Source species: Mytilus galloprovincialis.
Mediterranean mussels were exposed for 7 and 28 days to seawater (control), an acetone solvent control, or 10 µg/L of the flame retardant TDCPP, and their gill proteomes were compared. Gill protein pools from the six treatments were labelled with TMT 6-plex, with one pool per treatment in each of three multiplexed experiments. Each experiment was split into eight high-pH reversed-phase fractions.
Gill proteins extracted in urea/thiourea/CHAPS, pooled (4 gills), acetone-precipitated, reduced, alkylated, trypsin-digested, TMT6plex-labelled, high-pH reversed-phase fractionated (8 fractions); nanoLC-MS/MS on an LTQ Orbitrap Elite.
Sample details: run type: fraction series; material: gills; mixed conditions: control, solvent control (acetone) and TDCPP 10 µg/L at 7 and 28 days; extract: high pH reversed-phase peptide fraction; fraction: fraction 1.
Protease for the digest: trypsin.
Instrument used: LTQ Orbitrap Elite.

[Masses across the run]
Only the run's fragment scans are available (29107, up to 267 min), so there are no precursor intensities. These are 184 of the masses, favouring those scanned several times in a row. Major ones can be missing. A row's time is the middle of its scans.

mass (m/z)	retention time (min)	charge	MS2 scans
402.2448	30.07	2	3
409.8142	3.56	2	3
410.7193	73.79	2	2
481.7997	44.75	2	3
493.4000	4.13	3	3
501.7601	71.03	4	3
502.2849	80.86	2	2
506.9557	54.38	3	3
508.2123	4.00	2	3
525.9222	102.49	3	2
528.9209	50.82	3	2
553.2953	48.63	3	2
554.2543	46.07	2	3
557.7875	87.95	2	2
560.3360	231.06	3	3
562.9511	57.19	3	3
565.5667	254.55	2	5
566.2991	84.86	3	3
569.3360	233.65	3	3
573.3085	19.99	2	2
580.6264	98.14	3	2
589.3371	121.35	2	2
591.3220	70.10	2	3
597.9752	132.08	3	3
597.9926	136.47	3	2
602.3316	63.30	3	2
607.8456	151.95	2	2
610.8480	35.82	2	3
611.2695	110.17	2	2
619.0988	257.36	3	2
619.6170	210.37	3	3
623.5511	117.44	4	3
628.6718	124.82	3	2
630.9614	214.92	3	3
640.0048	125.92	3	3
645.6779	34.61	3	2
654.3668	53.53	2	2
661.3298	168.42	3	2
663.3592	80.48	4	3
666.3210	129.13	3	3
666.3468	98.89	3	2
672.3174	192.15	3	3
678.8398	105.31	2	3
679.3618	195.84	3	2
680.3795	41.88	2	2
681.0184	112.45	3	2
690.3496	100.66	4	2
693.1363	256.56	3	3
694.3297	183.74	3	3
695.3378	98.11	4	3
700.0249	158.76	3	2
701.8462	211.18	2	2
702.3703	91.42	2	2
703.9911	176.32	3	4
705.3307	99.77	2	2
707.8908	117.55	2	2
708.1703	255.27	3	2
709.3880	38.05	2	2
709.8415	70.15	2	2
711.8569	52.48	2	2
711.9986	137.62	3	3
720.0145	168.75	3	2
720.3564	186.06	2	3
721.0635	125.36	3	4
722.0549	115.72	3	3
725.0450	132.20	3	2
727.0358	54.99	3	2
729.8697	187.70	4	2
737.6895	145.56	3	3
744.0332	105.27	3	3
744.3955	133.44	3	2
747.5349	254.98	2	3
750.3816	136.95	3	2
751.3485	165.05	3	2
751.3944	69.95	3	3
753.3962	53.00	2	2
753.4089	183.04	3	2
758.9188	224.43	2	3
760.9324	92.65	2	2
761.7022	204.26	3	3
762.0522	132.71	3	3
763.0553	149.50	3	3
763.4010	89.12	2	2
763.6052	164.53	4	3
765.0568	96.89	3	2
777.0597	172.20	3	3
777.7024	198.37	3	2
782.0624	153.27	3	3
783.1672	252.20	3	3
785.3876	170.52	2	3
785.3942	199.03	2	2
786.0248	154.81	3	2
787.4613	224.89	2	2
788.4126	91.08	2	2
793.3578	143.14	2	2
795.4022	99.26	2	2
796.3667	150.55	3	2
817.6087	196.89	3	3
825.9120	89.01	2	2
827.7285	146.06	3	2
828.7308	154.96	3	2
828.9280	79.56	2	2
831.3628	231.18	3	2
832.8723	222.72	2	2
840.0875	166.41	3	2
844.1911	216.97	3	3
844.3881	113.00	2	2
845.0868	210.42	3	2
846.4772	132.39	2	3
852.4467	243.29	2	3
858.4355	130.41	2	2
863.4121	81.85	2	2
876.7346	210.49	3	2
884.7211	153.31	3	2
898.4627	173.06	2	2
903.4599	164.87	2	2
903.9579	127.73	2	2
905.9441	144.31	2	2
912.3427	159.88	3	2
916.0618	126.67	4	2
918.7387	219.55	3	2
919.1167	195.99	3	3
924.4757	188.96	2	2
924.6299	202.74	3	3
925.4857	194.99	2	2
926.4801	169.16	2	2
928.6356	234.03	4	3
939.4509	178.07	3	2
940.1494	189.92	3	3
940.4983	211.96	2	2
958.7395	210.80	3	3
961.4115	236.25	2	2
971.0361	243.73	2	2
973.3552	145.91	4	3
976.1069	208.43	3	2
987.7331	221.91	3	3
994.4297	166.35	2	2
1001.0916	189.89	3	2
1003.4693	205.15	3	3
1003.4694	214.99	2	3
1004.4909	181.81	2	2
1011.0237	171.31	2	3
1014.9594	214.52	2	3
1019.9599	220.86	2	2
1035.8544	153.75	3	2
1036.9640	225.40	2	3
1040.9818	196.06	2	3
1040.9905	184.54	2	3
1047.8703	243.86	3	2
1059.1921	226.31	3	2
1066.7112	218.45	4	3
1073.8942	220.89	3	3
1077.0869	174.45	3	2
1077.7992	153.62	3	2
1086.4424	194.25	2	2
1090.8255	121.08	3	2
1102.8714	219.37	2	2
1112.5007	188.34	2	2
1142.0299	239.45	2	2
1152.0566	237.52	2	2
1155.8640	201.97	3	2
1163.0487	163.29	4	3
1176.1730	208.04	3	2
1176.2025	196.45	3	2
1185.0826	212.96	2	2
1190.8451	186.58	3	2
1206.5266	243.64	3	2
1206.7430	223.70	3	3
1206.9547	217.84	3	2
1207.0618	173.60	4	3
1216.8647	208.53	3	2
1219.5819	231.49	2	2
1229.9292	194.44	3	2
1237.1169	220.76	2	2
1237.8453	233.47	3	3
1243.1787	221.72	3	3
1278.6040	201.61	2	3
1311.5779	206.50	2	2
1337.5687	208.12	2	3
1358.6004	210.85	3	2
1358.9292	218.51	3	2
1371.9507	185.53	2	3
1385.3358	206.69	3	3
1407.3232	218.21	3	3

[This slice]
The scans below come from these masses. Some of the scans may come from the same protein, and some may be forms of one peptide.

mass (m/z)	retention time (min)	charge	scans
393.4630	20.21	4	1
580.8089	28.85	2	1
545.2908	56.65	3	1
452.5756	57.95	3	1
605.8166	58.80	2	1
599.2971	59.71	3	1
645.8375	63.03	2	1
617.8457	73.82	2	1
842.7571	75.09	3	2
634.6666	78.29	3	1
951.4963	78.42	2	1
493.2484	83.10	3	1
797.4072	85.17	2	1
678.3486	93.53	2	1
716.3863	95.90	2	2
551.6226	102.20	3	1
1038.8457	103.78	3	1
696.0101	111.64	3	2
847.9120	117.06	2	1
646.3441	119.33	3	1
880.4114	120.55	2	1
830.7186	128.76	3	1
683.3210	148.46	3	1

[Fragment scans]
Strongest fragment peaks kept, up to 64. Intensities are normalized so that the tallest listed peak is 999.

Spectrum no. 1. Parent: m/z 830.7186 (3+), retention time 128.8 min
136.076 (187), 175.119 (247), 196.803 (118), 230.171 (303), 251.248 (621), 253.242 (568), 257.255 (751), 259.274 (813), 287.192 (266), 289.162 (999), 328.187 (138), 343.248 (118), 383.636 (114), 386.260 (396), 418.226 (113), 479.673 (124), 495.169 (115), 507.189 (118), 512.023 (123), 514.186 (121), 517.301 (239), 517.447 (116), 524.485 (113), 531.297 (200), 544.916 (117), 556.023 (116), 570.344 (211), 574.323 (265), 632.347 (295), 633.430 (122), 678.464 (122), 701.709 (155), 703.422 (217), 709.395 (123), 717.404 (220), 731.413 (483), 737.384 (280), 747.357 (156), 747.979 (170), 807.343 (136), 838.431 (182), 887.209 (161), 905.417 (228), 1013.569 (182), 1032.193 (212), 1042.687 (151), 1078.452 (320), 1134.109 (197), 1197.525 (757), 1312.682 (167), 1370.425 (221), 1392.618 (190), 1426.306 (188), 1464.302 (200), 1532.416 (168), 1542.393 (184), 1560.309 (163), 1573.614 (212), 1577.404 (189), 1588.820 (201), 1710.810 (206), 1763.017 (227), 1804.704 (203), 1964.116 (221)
Fragment ions:
289.162 → y2
1197.525 → b9
386.260 → b2
1078.452 → y9-NH3
230.171 → intact tag
737.384 → b5
287.192 → b1
574.323 → b4
175.119 → y1
517.301 → b3
136.076 → immonium Y
838.431 → b6
747.357 → y6-NH3
709.395 → a5
Possible sequences:
- [+229.1629]-GVMGYTEDDVVSEDFRGDNR	high
From: Glyceraldehyde-3-phosphate dehydrogenase (MGAL_10B004219, A0A8B6DZ81)

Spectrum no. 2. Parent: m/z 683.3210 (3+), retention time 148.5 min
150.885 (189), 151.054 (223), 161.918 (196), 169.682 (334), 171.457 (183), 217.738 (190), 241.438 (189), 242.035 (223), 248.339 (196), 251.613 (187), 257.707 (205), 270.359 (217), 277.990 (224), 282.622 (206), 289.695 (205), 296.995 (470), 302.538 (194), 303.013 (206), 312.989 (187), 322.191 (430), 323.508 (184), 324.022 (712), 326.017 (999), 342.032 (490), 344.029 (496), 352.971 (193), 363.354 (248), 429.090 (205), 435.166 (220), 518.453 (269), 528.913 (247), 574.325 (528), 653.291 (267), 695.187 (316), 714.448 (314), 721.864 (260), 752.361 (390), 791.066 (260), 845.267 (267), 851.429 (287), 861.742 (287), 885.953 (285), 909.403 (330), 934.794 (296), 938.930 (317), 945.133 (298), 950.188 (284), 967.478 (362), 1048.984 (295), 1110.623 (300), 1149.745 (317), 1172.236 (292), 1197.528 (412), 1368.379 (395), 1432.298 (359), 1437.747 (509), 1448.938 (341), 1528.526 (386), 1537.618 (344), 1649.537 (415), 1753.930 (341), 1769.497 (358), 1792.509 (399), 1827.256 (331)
Fragment ions:
574.325 → b4
322.191 → y2
1197.528 → b9
752.361 → y6
967.478 → b7
851.429 → y7
653.291 → y5
Possible sequences:
- [+229.1629]-GVMGYTEDDVVSEDFR	high
From: Glyceraldehyde-3-phosphate dehydrogenase (MGAL_10B004219, A0A8B6DZ81)

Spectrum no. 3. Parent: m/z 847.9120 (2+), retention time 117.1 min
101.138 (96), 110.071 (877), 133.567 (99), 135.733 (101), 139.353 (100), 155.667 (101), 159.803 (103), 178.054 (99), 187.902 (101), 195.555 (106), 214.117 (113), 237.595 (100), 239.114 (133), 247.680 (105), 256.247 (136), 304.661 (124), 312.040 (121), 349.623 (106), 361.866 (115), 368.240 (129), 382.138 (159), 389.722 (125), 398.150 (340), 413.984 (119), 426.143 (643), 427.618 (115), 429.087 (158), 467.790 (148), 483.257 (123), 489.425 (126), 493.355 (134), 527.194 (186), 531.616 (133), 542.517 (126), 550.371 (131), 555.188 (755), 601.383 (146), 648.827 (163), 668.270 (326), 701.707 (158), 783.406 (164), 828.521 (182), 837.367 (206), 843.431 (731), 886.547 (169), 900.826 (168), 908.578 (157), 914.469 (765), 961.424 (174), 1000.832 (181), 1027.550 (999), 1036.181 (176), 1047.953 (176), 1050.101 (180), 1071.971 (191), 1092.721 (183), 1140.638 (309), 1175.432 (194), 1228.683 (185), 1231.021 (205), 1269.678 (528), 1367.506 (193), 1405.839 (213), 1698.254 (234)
Fragment ions:
1027.550 → y10
110.071 → immonium H
914.469 → y9
555.188 → b4
843.431 → y8
426.143 → b3
1269.678 → y12
398.150 → a3
668.270 → b5
1140.638 → y11
527.194 → a4
382.138 → int(DHE)
483.257 → int(PVSAQ)
Possible sequences:
- [+42.0106]-MDHEILAPVSAQGER	high
From: Atlastin (MGAL_10B030732, A0A8B6CTY3)

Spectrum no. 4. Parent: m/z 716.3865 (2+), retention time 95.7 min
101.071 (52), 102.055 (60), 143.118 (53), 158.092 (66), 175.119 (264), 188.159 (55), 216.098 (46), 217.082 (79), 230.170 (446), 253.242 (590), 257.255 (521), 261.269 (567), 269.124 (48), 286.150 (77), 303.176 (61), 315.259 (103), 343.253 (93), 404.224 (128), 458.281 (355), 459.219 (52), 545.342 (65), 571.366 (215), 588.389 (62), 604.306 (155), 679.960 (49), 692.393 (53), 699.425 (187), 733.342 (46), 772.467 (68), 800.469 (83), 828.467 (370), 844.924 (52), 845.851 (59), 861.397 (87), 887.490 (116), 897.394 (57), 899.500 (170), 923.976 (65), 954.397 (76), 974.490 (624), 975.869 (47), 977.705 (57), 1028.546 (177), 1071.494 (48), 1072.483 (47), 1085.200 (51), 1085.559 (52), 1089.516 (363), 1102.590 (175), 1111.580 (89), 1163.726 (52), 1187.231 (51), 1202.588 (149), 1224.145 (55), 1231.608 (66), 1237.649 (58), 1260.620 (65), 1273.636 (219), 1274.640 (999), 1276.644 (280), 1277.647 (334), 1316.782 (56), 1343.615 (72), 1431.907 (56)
Fragment ions:
974.490 → y8
230.170 → intact tag
828.467 → b5
1089.516 → y9
458.281 → b2
175.119 → y1
571.366 → b3
699.425 → b4
1028.546 → b7
899.500 → b6
604.306 → y5
404.224 → y3
315.259 → a1
343.253 → b1
1111.580 → b8-H2O
861.397 → y7
800.469 → a5
286.150 → y2-NH3
158.092 → y1-NH3
303.176 → y2
102.055 → immonium E
101.071 → immonium Q
1072.483 → y9-NH3
733.342 → y6
Possible sequences:
- [+229.1629]-IDLQEAETQR	very high
From: Coiled-coil domain-containing protein 39 (MGAL_10B087466, A0A8B6DXB5)

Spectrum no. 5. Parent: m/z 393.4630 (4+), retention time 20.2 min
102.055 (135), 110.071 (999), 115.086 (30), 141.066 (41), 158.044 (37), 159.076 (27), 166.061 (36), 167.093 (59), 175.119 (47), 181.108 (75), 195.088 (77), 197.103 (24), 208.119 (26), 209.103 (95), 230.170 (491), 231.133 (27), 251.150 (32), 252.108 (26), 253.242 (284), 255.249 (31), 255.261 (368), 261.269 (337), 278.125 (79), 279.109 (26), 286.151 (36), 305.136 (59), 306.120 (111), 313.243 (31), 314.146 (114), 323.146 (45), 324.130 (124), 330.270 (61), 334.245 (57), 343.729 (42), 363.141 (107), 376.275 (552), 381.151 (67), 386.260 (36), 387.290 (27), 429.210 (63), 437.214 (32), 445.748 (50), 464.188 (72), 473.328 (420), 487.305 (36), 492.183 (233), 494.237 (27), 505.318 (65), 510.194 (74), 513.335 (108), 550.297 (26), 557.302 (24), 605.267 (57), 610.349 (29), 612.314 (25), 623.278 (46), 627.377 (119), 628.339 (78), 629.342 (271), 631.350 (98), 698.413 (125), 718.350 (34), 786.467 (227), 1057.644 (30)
Fragment ions:
110.071 → immonium H
376.275 → y1
230.170 → intact tag
492.183 → b5-H2O
102.055 → a1
698.413 → y4
324.130 → b3
627.377 → y3
306.120 → b3-H2O
513.335 → y2
363.141 → b4-H2O
209.103 → int(HA)
195.088 → int(GH)
181.108 → int(HA-CO)
510.194 → b5
381.151 → b4
167.093 → int(GH-CO)
605.267 → b6-H2O
623.278 → b6
323.146 → int(HAN)
718.350 → b7-H2O
437.214 → b8^2
251.150 → int(IH)
610.349 → y3-NH3
159.076 → a2
252.108 → int(NH)
Possible sequences:
- EGHGELIHANHK[+229.1629]	very high
From: Radial spoke head 1 homolog (MGAL_10B001811, A0A8B6D4J4)

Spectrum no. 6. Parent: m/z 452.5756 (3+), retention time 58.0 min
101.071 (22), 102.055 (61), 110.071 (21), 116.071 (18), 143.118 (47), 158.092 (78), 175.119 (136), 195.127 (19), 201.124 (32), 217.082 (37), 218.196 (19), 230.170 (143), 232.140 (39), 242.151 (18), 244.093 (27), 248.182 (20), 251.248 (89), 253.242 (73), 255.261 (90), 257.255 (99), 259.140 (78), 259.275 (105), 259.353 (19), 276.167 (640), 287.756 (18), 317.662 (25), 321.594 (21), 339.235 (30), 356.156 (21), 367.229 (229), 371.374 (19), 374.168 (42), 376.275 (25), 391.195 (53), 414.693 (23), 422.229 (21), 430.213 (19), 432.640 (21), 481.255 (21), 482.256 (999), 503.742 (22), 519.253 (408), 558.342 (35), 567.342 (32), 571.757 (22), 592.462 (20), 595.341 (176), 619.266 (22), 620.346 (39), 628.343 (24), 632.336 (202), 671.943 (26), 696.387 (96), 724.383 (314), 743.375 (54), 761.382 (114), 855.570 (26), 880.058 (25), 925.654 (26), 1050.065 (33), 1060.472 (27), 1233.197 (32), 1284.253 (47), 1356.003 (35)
Fragment ions:
482.256 → b2
276.167 → y2
519.253 → y5
724.383 → b4
367.229 → b1
632.336 → y6
595.341 → b3
230.170 → intact tag
175.119 → y1
761.382 → y7
696.387 → a4
259.140 → y2-NH3
158.092 → y1-NH3
102.055 → immonium E
743.375 → y7-H2O
391.195 → y3
374.168 → y3-NH3
217.082 → int(DT)
567.342 → a3
339.235 → a1
244.093 → int(GAD)
110.071 → immonium H
242.151 → int(IGA)
Possible sequences:
- [+229.1629]-HDIEIGADTR	very high
From: Myosin VII (MGAL_10B076755, A0A8B6H951)

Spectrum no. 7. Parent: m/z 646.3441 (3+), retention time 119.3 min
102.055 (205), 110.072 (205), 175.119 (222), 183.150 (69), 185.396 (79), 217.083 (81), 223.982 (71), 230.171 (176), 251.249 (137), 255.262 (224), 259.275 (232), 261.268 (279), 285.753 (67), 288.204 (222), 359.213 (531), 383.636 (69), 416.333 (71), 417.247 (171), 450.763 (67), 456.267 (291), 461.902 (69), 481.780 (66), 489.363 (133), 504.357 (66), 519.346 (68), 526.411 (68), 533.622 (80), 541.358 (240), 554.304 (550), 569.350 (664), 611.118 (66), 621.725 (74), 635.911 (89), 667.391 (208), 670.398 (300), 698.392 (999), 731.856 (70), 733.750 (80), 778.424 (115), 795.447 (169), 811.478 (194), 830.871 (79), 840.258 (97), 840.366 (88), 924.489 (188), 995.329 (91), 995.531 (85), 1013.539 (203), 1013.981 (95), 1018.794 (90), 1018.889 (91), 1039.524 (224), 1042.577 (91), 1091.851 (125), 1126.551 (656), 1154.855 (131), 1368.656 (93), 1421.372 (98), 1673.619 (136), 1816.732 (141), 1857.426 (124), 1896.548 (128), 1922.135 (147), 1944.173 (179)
Fragment ions:
698.392 → b4
569.350 → b3
1126.551 → y9
554.304 → y4
359.213 → b1
670.398 → a4
456.267 → b2
541.358 → a3
1039.524 → y8
175.119 → y1
288.204 → y2
667.391 → y5
102.055 → immonium E
110.072 → immonium H
1013.539 → b7
811.478 → b5
924.489 → y7
230.171 → intact tag
417.247 → y3
795.447 → y6
778.424 → y6-NH3
995.531 → b7-H2O
Possible sequences:
- [+229.1629]-EPIELSDEQLHELR	very high
From: Carbonic anhydrase (MGAL_10B056344, A0A8B6EJ38)

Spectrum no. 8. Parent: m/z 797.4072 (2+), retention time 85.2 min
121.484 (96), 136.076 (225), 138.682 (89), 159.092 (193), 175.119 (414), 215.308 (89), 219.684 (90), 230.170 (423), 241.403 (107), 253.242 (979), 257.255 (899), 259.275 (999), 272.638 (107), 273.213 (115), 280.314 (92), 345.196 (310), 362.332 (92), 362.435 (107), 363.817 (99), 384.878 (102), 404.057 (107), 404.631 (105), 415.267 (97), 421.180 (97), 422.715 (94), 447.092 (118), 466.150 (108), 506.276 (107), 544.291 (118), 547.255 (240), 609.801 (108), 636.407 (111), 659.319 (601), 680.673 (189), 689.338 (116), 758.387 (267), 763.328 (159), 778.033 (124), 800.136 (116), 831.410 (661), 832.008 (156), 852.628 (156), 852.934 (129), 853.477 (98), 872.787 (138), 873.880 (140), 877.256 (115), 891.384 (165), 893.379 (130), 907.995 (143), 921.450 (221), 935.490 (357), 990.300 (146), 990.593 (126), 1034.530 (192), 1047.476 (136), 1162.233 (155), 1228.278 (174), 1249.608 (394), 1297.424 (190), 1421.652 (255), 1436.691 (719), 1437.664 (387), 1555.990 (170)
Fragment ions:
659.319 → b4
230.170 → intact tag
175.119 → y1
1249.608 → y10
935.490 → y7
345.196 → b1
758.387 → b5
136.076 → immonium Y
921.450 → b6
1034.530 → b7
544.291 → b3
Possible sequences:
- [+229.1629]-DAQDVYLEQQR	very high
From: Myosin VII (MGAL_10B076755, A0A8B6H951)

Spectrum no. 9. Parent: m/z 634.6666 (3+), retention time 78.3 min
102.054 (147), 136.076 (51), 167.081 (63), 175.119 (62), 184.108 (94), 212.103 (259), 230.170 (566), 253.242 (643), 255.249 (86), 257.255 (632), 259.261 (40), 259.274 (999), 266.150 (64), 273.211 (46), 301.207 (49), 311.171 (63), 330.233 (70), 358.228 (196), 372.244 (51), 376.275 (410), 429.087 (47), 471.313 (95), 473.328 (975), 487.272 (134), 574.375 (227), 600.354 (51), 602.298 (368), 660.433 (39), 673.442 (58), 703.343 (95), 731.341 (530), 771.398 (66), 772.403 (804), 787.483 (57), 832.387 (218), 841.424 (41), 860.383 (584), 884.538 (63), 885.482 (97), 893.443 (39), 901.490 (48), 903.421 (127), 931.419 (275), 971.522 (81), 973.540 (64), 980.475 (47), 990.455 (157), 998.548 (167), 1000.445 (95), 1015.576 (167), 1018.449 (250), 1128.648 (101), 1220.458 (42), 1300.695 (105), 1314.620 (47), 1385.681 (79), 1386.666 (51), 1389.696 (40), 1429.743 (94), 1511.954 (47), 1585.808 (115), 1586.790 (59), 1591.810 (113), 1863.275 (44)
Fragment ions:
473.328 → y2
860.383 → b6
230.170 → intact tag
731.341 → b5
376.275 → y1
602.298 → b4
931.419 → b7
1018.449 → b8
574.375 → y3
832.387 → a6
990.455 → a8
102.054 → immonium E
487.272 → b3
903.421 → a7
1300.695 → y10
703.343 → a5
1000.445 → b8-H2O
884.538 → y6
311.171 → int(PNV)
673.442 → y4
787.483 → y5
372.244 → b2
301.207 → b1
273.211 → a1
Possible sequences:
- [+229.1629]-AADDEEASPNVTPK[+229.1629]	very high
From: Radial spoke head 1 homolog (MGAL_10B001811, A0A8B6D4J4)

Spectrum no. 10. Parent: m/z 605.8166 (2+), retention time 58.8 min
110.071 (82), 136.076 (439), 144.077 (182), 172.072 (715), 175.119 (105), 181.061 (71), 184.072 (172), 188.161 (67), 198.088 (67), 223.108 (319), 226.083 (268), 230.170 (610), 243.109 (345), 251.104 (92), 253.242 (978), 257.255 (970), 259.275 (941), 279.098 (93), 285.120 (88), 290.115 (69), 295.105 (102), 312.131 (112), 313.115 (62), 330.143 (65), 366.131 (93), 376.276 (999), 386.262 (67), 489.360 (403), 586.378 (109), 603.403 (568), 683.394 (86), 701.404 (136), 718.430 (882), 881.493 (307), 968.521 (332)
Fragment ions:
376.276 → y1
718.430 → y4
172.072 → b2
230.170 → intact tag
603.403 → y3
136.076 → immonium Y
489.360 → y2
243.109 → b3
968.521 → y6
223.108 → int(SY-CO)
881.493 → y5
226.083 → b3-NH3
144.077 → a2
701.404 → y4-NH3
312.131 → b4-H2O
586.378 → y3-NH3
279.098 → int(YD)
366.131 → int(SYD)
251.104 → int(SY)
330.143 → b4
313.115 → b4-NH3
Possible sequences:
- NGASYDNIK[+229.1629]	very high
From: Glyceraldehyde-3-phosphate dehydrogenase (MGAL_10B004219, A0A8B6DZ81)

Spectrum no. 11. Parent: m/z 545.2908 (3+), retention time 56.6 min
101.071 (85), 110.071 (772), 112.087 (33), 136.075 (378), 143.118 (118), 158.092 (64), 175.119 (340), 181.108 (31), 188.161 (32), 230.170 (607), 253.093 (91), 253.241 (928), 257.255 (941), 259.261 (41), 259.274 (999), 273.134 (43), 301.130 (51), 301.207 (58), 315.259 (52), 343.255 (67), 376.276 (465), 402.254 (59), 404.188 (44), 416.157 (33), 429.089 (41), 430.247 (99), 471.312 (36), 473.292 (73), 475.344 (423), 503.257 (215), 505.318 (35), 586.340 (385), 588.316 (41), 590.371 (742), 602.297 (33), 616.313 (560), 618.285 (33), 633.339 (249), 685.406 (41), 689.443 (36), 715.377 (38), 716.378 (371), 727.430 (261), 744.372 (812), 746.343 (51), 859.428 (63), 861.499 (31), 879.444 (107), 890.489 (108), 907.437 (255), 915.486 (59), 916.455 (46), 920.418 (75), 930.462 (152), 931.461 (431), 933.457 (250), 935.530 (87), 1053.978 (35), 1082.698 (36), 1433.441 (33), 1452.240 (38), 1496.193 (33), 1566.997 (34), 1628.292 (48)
Fragment ions:
744.372 → b5
110.071 → immonium H
590.371 → y3
230.170 → intact tag
616.313 → b4
376.276 → y1
475.344 → y2
136.075 → immonium Y
716.378 → a5
727.430 → y4
907.437 → b6
890.489 → y5
879.444 → a6
430.247 → b2
101.071 → immonium Q
402.254 → a2
301.207 → b1
588.316 → a4
416.157 → int(YHD)
Possible sequences:
- [+229.1629]-AEDAQYHDVK[+229.1629]	very high
From: Cilia- and flagella-associated protein 43 (MGAL_10B058930, A0A8B6DYY6)

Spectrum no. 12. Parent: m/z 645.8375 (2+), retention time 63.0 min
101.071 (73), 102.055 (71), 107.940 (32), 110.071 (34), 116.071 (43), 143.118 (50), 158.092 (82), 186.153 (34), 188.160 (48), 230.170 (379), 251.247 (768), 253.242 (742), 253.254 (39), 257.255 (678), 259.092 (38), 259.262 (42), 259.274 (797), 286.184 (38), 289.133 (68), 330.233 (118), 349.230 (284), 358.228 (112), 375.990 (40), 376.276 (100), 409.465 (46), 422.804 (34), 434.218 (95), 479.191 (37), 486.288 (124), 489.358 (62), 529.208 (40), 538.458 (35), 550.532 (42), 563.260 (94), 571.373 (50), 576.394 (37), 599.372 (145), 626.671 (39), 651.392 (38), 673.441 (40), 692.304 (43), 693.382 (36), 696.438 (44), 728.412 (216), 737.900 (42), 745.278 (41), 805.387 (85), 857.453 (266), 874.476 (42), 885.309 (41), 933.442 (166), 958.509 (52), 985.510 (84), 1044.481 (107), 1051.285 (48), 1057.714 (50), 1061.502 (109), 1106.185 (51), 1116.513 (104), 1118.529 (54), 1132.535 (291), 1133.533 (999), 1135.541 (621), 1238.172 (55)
Fragment ions:
230.170 → intact tag
857.453 → b5
728.412 → b4
933.442 → y7
599.372 → b3
486.288 → b2
330.233 → a1
358.228 → b1
434.218 → y3
563.260 → y4
805.387 → y6
985.510 → b6
158.092 → y1-NH3
101.071 → immonium Q
102.055 → immonium E
289.133 → y2-NH3
571.373 → a3
692.304 → y5
Possible sequences:
- [+229.1629]-QQLEEQMR	very high
From: Coiled-coil domain-containing protein 39 (MGAL_10B087466, A0A8B6DXB5)

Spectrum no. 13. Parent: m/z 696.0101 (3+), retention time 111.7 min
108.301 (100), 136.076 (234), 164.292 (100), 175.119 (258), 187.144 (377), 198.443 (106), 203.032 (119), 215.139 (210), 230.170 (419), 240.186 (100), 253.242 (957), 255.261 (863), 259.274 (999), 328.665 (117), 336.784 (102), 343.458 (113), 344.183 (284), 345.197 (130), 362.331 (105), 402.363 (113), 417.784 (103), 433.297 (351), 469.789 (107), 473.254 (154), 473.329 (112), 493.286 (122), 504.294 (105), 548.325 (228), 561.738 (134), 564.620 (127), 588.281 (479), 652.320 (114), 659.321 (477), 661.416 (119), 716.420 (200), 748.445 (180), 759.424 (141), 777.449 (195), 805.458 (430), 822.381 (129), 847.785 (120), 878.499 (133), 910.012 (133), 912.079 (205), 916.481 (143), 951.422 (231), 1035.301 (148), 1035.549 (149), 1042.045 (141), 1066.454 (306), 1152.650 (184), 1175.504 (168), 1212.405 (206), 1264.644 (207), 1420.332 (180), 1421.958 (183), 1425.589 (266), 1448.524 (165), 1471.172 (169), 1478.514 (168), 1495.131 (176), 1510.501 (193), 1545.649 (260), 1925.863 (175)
Fragment ions:
588.281 → b3
659.321 → b4
230.170 → intact tag
1066.454 → b7
1425.589 → b10
175.119 → y1
136.076 → immonium Y
951.422 → b6
1264.644 → y8
473.254 → b2
759.424 → y4-NH3
345.197 → b1
822.381 → b5
661.416 → y3
Possible sequences:
- [+229.1629]-DQDAYEDMIDEK[+229.1629]R	very high
From: Coiled-coil domain-containing protein 39 (MGAL_10B087466, A0A8B6DXB5)

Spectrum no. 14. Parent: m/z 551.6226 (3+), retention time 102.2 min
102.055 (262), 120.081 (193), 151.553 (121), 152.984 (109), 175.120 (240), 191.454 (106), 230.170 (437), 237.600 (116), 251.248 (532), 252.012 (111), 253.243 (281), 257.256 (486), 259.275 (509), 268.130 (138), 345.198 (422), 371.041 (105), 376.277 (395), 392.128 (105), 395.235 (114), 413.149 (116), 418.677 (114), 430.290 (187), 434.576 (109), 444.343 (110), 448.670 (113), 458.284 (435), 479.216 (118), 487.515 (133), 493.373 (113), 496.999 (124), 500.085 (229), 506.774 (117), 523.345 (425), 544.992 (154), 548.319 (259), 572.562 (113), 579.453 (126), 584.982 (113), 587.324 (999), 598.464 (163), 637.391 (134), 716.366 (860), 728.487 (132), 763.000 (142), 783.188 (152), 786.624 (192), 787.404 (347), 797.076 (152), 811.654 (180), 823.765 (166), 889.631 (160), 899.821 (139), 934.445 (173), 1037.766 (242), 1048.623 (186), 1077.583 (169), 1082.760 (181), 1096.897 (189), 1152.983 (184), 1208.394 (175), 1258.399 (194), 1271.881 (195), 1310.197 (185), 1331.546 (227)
Fragment ions:
587.324 → b3
716.366 → b4
230.170 → intact tag
458.284 → b2
523.345 → y2
345.198 → b1
376.277 → y1
787.404 → b5
102.055 → immonium E
120.081 → immonium F
430.290 → a2
637.391 → y3
Possible sequences:
- [+229.1629]-DIEEANDNFK[+229.1629]	very high
From: Atlastin (MGAL_10B030732, A0A8B6CTY3)

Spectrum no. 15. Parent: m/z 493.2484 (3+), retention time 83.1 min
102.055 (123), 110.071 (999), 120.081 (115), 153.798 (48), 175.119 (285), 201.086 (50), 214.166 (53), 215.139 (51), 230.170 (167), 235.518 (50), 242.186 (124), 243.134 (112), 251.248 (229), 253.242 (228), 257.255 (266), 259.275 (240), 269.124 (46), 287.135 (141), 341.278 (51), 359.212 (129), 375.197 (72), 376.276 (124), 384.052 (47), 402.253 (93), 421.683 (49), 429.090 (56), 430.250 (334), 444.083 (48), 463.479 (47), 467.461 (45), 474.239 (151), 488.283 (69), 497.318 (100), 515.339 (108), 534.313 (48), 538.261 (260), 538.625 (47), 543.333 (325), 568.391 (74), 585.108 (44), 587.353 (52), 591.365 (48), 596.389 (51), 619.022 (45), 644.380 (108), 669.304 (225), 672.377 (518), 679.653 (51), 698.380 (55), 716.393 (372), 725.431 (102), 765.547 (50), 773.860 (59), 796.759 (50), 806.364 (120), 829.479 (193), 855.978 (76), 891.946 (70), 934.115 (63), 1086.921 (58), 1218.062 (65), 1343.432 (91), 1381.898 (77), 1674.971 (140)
Fragment ions:
110.071 → immonium H
672.377 → b4
430.250 → b2
543.333 → b3
175.119 → y1
538.261 → y4
669.304 → y5
230.170 → intact tag
287.135 → y2-NH3
359.212 → b1
102.055 → immonium E
806.364 → y6
243.134 → int(LE)
515.339 → a3
644.380 → a4
402.253 → a2
375.197 → y3
215.139 → int(LE-CO)
201.086 → int(AE)
Possible sequences:
- [+229.1629]-EALEHMYAER	very high
From: Adenosine deaminase (MGAL_10B079906, A0A8B6FHJ8)

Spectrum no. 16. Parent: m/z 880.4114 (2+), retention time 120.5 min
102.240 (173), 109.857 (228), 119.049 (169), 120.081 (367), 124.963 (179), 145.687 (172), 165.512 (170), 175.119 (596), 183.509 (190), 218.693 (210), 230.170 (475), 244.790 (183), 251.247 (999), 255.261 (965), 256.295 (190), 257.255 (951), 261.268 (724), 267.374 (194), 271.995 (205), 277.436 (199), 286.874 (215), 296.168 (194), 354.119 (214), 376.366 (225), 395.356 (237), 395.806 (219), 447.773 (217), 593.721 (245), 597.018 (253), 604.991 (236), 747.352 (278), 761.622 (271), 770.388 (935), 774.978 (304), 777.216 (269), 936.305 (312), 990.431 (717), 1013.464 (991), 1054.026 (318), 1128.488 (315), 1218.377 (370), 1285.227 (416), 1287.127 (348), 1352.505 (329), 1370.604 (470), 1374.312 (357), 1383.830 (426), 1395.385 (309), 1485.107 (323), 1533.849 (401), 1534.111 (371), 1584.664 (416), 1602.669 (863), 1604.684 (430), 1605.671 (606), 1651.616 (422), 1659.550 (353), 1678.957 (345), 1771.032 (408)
Fragment ions:
1013.464 → y8
770.388 → y6
990.431 → b6
175.119 → y1
230.170 → intact tag
1370.604 → y11
120.081 → immonium F
1128.488 → y9
747.352 → b4
Possible sequences:
- [+229.1629]-C[+57.0215]IEDQDFYEGVR	high
From: 3-hydroxyisobutyryl-CoA hydrolase, mitochondrial (MGAL_10B003007, A0A8B6DLS0)

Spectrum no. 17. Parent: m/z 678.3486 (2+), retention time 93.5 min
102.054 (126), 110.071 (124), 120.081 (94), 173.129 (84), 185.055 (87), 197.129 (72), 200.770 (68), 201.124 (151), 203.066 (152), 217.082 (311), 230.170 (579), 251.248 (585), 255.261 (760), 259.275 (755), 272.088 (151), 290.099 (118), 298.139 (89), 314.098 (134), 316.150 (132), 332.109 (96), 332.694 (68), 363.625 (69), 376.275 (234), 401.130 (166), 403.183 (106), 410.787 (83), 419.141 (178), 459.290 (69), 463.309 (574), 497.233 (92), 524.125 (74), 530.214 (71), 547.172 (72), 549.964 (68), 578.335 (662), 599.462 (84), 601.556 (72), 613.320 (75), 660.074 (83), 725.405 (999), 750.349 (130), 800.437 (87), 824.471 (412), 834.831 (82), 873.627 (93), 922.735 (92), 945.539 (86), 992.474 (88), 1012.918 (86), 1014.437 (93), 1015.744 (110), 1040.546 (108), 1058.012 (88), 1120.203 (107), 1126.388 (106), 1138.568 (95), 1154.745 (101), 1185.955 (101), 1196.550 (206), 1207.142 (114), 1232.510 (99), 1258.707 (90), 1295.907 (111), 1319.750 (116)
Fragment ions:
725.405 → y4
578.335 → y3
230.170 → intact tag
463.309 → y2
824.471 → y5
376.275 → y1
419.141 → int(SDSE)
201.124 → b2
272.088 → int(SDS-H2O)
314.098 → int(DSE-H2O)
316.150 → b3
102.054 → immonium E
290.099 → int(SDS)
1040.546 → y7
403.183 → b4
332.109 → int(DSE)
120.081 → immonium F
298.139 → b3-H2O
173.129 → a2
Possible sequences:
- LSDSEVFDSK[+229.1629]	very high
From: Serine/threonine-protein phosphatase (MGAL_10B038442, A0A8B6EPD3)

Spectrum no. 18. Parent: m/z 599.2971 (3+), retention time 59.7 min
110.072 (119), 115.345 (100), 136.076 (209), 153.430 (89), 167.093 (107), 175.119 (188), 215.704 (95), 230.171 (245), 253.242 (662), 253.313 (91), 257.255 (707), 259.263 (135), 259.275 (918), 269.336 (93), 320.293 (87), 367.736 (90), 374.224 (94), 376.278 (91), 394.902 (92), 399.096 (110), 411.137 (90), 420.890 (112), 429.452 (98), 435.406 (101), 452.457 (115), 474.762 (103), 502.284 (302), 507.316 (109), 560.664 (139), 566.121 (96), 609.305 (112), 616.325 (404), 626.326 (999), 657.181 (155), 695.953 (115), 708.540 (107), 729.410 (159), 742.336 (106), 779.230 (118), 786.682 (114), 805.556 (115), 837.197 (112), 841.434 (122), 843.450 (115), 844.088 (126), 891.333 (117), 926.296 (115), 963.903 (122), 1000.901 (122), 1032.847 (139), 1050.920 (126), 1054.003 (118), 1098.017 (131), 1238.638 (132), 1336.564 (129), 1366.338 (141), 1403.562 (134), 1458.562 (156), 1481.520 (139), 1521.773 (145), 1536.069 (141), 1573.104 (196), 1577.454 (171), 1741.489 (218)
Fragment ions:
626.326 → y5
616.325 → b4
502.284 → b3
230.171 → intact tag
175.119 → y1
729.410 → b5
843.450 → b6
609.305 → y5-NH3
374.224 → b2
Possible sequences:
- [+229.1629]-GSQNLNPDDPPQER	very high
From: Uncharacterized protein (MGAL_10B072946, A0A8B6GGX9)

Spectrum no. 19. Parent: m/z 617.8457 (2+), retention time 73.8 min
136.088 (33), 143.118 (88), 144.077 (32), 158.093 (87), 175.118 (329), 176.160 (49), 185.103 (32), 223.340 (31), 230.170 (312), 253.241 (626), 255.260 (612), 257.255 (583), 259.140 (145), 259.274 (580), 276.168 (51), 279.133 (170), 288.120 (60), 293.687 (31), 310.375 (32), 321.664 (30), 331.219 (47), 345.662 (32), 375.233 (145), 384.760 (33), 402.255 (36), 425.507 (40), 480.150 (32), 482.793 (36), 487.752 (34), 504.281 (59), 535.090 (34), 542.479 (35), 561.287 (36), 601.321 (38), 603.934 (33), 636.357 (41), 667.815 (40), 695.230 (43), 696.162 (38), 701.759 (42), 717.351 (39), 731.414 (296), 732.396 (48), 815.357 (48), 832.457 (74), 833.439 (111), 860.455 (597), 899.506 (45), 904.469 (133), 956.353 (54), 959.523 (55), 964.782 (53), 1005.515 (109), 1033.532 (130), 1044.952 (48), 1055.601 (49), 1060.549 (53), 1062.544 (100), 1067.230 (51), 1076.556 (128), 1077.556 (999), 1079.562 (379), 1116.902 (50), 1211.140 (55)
Fragment ions:
860.455 → b6
175.118 → y1
230.170 → intact tag
731.414 → b5
259.140 → y2-NH3
375.233 → y3
904.469 → y8
833.439 → y7
158.093 → y1-NH3
832.457 → a6
288.120 → int(ATD)
504.281 → y4
959.523 → b7
276.168 → y2
732.396 → y6
331.219 → b1
402.255 → b2
Possible sequences:
- [+229.1629]-TATDLEVTR	very high
From: Coiled-coil domain-containing protein 39 (MGAL_10B087466, A0A8B6DXB5)

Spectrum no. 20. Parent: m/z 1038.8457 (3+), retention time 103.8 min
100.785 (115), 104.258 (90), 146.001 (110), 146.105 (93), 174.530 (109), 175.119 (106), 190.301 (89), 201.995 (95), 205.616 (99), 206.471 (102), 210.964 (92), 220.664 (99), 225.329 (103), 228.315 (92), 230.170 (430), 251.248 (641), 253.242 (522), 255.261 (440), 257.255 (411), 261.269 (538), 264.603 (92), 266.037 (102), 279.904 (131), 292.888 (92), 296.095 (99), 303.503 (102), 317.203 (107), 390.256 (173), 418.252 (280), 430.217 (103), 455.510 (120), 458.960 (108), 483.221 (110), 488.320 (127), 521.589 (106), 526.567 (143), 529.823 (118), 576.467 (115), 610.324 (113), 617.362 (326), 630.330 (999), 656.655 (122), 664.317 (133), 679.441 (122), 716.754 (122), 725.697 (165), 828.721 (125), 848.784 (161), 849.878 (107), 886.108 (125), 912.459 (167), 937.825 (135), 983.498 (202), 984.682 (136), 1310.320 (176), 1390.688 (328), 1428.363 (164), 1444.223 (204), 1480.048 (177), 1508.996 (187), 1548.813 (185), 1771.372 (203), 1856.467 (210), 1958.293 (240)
Fragment ions:
630.330 → b4
230.170 → intact tag
617.362 → y5
418.252 → b2
983.498 → b9
390.256 → a2
912.459 → b8
488.320 → y4
483.221 → int(PGGAAE)
317.203 → b1
175.119 → y1
Possible sequences:
- [+229.1629]-STPDPGGAAEGGPEDGGNTK[+229.1629]EDESLLR	high
From: RNA helicase (MGAL_10B010977, A0A8B6G7L2)

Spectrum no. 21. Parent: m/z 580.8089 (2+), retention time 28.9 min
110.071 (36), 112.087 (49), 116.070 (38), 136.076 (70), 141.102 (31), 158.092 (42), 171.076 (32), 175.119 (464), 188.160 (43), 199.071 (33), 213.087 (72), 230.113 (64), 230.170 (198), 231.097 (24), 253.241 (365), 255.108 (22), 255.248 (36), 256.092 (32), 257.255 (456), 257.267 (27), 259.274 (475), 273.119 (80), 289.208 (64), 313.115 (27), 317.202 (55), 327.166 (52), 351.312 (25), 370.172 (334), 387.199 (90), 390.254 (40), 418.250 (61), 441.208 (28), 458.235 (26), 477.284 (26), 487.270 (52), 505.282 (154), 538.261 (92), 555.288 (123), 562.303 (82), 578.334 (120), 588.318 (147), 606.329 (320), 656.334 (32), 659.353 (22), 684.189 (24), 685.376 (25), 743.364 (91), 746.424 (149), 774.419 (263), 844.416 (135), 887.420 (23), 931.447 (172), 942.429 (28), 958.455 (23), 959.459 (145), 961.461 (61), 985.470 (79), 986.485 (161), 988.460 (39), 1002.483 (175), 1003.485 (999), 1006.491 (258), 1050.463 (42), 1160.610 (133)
Fragment ions:
175.119 → y1
370.172 → y3-NH3
606.329 → b4
774.419 → b6
230.170 → intact tag
505.282 → b3
746.424 → a6
588.318 → b4-H2O
844.416 → y8
1160.610 → precursor
555.288 → y5
578.334 → a4
538.261 → y5-NH3
743.364 → y7
387.199 → y3
273.119 → y2-NH3
289.208 → a1
418.250 → b2
317.202 → b1
487.270 → b3-H2O
112.087 → immonium R-NH3
158.092 → y1-NH3
390.254 → a2
656.334 → y6
441.208 → y4-NH3
477.284 → a3
458.235 → y4
685.376 → b5-H2O
Possible sequences:
- [+229.1629]-STSTPAPDR	very high
From: Uncharacterized protein (MGAL_10B072946, A0A8B6GGX9)

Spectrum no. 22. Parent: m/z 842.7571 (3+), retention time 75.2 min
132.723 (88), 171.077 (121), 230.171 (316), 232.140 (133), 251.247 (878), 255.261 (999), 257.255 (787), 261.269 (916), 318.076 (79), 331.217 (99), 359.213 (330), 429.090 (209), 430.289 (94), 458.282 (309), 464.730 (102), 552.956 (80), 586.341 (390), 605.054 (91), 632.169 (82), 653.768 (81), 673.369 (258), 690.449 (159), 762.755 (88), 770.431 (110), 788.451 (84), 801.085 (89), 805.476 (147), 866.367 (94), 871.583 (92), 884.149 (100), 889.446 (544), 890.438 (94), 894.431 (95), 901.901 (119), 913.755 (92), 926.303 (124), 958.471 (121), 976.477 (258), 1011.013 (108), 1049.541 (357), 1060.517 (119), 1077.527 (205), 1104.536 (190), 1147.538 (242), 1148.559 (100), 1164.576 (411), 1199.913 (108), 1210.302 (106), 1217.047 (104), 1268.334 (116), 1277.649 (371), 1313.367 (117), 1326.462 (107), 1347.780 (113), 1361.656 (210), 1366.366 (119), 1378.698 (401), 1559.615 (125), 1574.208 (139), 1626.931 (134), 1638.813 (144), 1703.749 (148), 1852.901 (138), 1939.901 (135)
Fragment ions:
889.446 → b6
1164.576 → y8
1378.698 → y10
586.341 → b3
1277.649 → y9
1049.541 → y7
359.213 → b1
230.171 → intact tag
458.282 → b2
673.369 → b4
976.477 → b7
1147.538 → y8-NH3
1077.527 → b8
690.449 → y4
805.476 → y5
232.140 → y2
958.471 → b7-H2O
1148.559 → b9
331.217 → a1
430.289 → a2
788.451 → y5-NH3
Possible sequences:
- [+229.1629]-EVQSTDSTATIDDEDTK[+229.1629]GR	very high
From: calcium/calmodulin-dependent protein kinase (MGAL_10B033051, A0A8B6CT41)

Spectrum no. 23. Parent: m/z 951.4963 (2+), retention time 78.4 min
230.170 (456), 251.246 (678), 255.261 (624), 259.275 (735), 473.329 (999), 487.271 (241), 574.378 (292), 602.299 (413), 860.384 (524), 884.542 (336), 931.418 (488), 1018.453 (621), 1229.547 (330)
The same neutral mass as scan 9, in a different charge state and at about the same time. The peaks in common include scan 9's b3, b4, b6, b7, b8, y2, y3 and y6.
Fragment ions:
473.329 → y2
1018.453 → b8
860.384 → b6
931.418 → b7
230.170 → intact tag
602.299 → b4
884.542 → y6
1229.547 → b10
574.378 → y3
487.271 → b3
Possible sequences:
- [+229.1629]-AADDEEASPNVTPK[+229.1629]	very high
From: Radial spoke head 1 homolog (MGAL_10B001811, A0A8B6D4J4)

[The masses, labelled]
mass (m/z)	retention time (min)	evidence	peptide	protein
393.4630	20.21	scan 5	EGHGELIHANHK[+229.1629]	Radial spoke head 1 homolog (A0A8B6D4J4)
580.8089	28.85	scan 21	[+229.1629]-STSTPAPDR	Uncharacterized protein (A0A8B6GGX9)
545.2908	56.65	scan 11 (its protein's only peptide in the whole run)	[+229.1629]-AEDAQYHDVK[+229.1629]	Cilia- and flagella-associated protein 43 (A0A8B6DYY6) (rests on one peptide)
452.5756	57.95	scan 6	[+229.1629]-HDIEIGADTR	Myosin VII (A0A8B6H951)
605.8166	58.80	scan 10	NGASYDNIK[+229.1629]	Glyceraldehyde-3-phosphate dehydrogenase (A0A8B6DZ81)
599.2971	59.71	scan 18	[+229.1629]-GSQNLNPDDPPQER	Uncharacterized protein (A0A8B6GGX9)
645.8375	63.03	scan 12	[+229.1629]-QQLEEQMR	Coiled-coil domain-containing protein 39 (A0A8B6DXB5)
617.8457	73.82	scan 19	[+229.1629]-TATDLEVTR	Coiled-coil domain-containing protein 39 (A0A8B6DXB5)
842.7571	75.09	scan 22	[+229.1629]-EVQSTDSTATIDDEDTK[+229.1629]GR	calcium/calmodulin-dependent protein kinase (A0A8B6CT41)
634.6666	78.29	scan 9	[+229.1629]-AADDEEASPNVTPK[+229.1629]	Radial spoke head 1 homolog (A0A8B6D4J4)
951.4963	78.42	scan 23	[+229.1629]-AADDEEASPNVTPK[+229.1629]	Radial spoke head 1 homolog (A0A8B6D4J4)
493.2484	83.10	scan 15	[+229.1629]-EALEHMYAER	Adenosine deaminase (A0A8B6FHJ8)
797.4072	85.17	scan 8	[+229.1629]-DAQDVYLEQQR	Myosin VII (A0A8B6H951)
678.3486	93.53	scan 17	LSDSEVFDSK[+229.1629]	Serine/threonine-protein phosphatase (A0A8B6EPD3)
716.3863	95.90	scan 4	[+229.1629]-IDLQEAETQR	Coiled-coil domain-containing protein 39 (A0A8B6DXB5)
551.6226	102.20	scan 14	[+229.1629]-DIEEANDNFK[+229.1629]	Atlastin (A0A8B6CTY3)
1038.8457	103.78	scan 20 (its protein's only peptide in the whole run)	[+229.1629]-STPDPGGAAEGGPEDGGNTK[+229.1629]EDESLLR	RNA helicase (A0A8B6G7L2) (rests on one peptide)
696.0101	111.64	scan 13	[+229.1629]-DQDAYEDMIDEK[+229.1629]R	Coiled-coil domain-containing protein 39 (A0A8B6DXB5)
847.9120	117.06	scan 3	[+42.0106]-MDHEILAPVSAQGER	Atlastin (A0A8B6CTY3)
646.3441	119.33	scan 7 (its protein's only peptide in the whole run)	[+229.1629]-EPIELSDEQLHELR	Carbonic anhydrase (A0A8B6EJ38) (rests on one peptide)
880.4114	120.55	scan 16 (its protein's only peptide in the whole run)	[+229.1629]-C[+57.0215]IEDQDFYEGVR	3-hydroxyisobutyryl-CoA hydrolase, mitochondrial (A0A8B6DLS0) (rests on one peptide)
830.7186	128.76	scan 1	[+229.1629]-GVMGYTEDDVVSEDFRGDNR	Glyceraldehyde-3-phosphate dehydrogenase (A0A8B6DZ81)
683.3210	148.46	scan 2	[+229.1629]-GVMGYTEDDVVSEDFR	Glyceraldehyde-3-phosphate dehydrogenase (A0A8B6DZ81)

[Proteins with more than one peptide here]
- Scans 1, 2 and 10: 3 peptides of Glyceraldehyde-3-phosphate dehydrogenase (MGAL_10B004219, A0A8B6DZ81). These scans cover residues 249-257 and 270-289 of its 335 residues.
- Scans 3 and 14: 2 peptides of Atlastin (MGAL_10B030732, A0A8B6CTY3). These scans cover residues 1-15 and 411-420 of its 535 residues.
- Scans 4, 12, 13 and 19: 4 peptides of Coiled-coil domain-containing protein 39 (MGAL_10B087466, A0A8B6DXB5). These scans cover residues 298-307, 324-332, 730-737 and 770-782 of its 1282 residues.
- Scans 5, 9 and 23: 2 peptides of Radial spoke head 1 homolog (MGAL_10B001811, A0A8B6D4J4). These scans cover residues 147-158 and 197-210 of its 307 residues.
- Scans 6 and 8: 2 peptides of Myosin VII (MGAL_10B076755, A0A8B6H951). These scans cover residues 600-609 and 733-743 of its 2182 residues.
- Scans 18 and 21: 2 peptides of Uncharacterized protein (MGAL_10B072946, A0A8B6GGX9). These scans cover residues 611-619 and 711-724 of its 740 residues.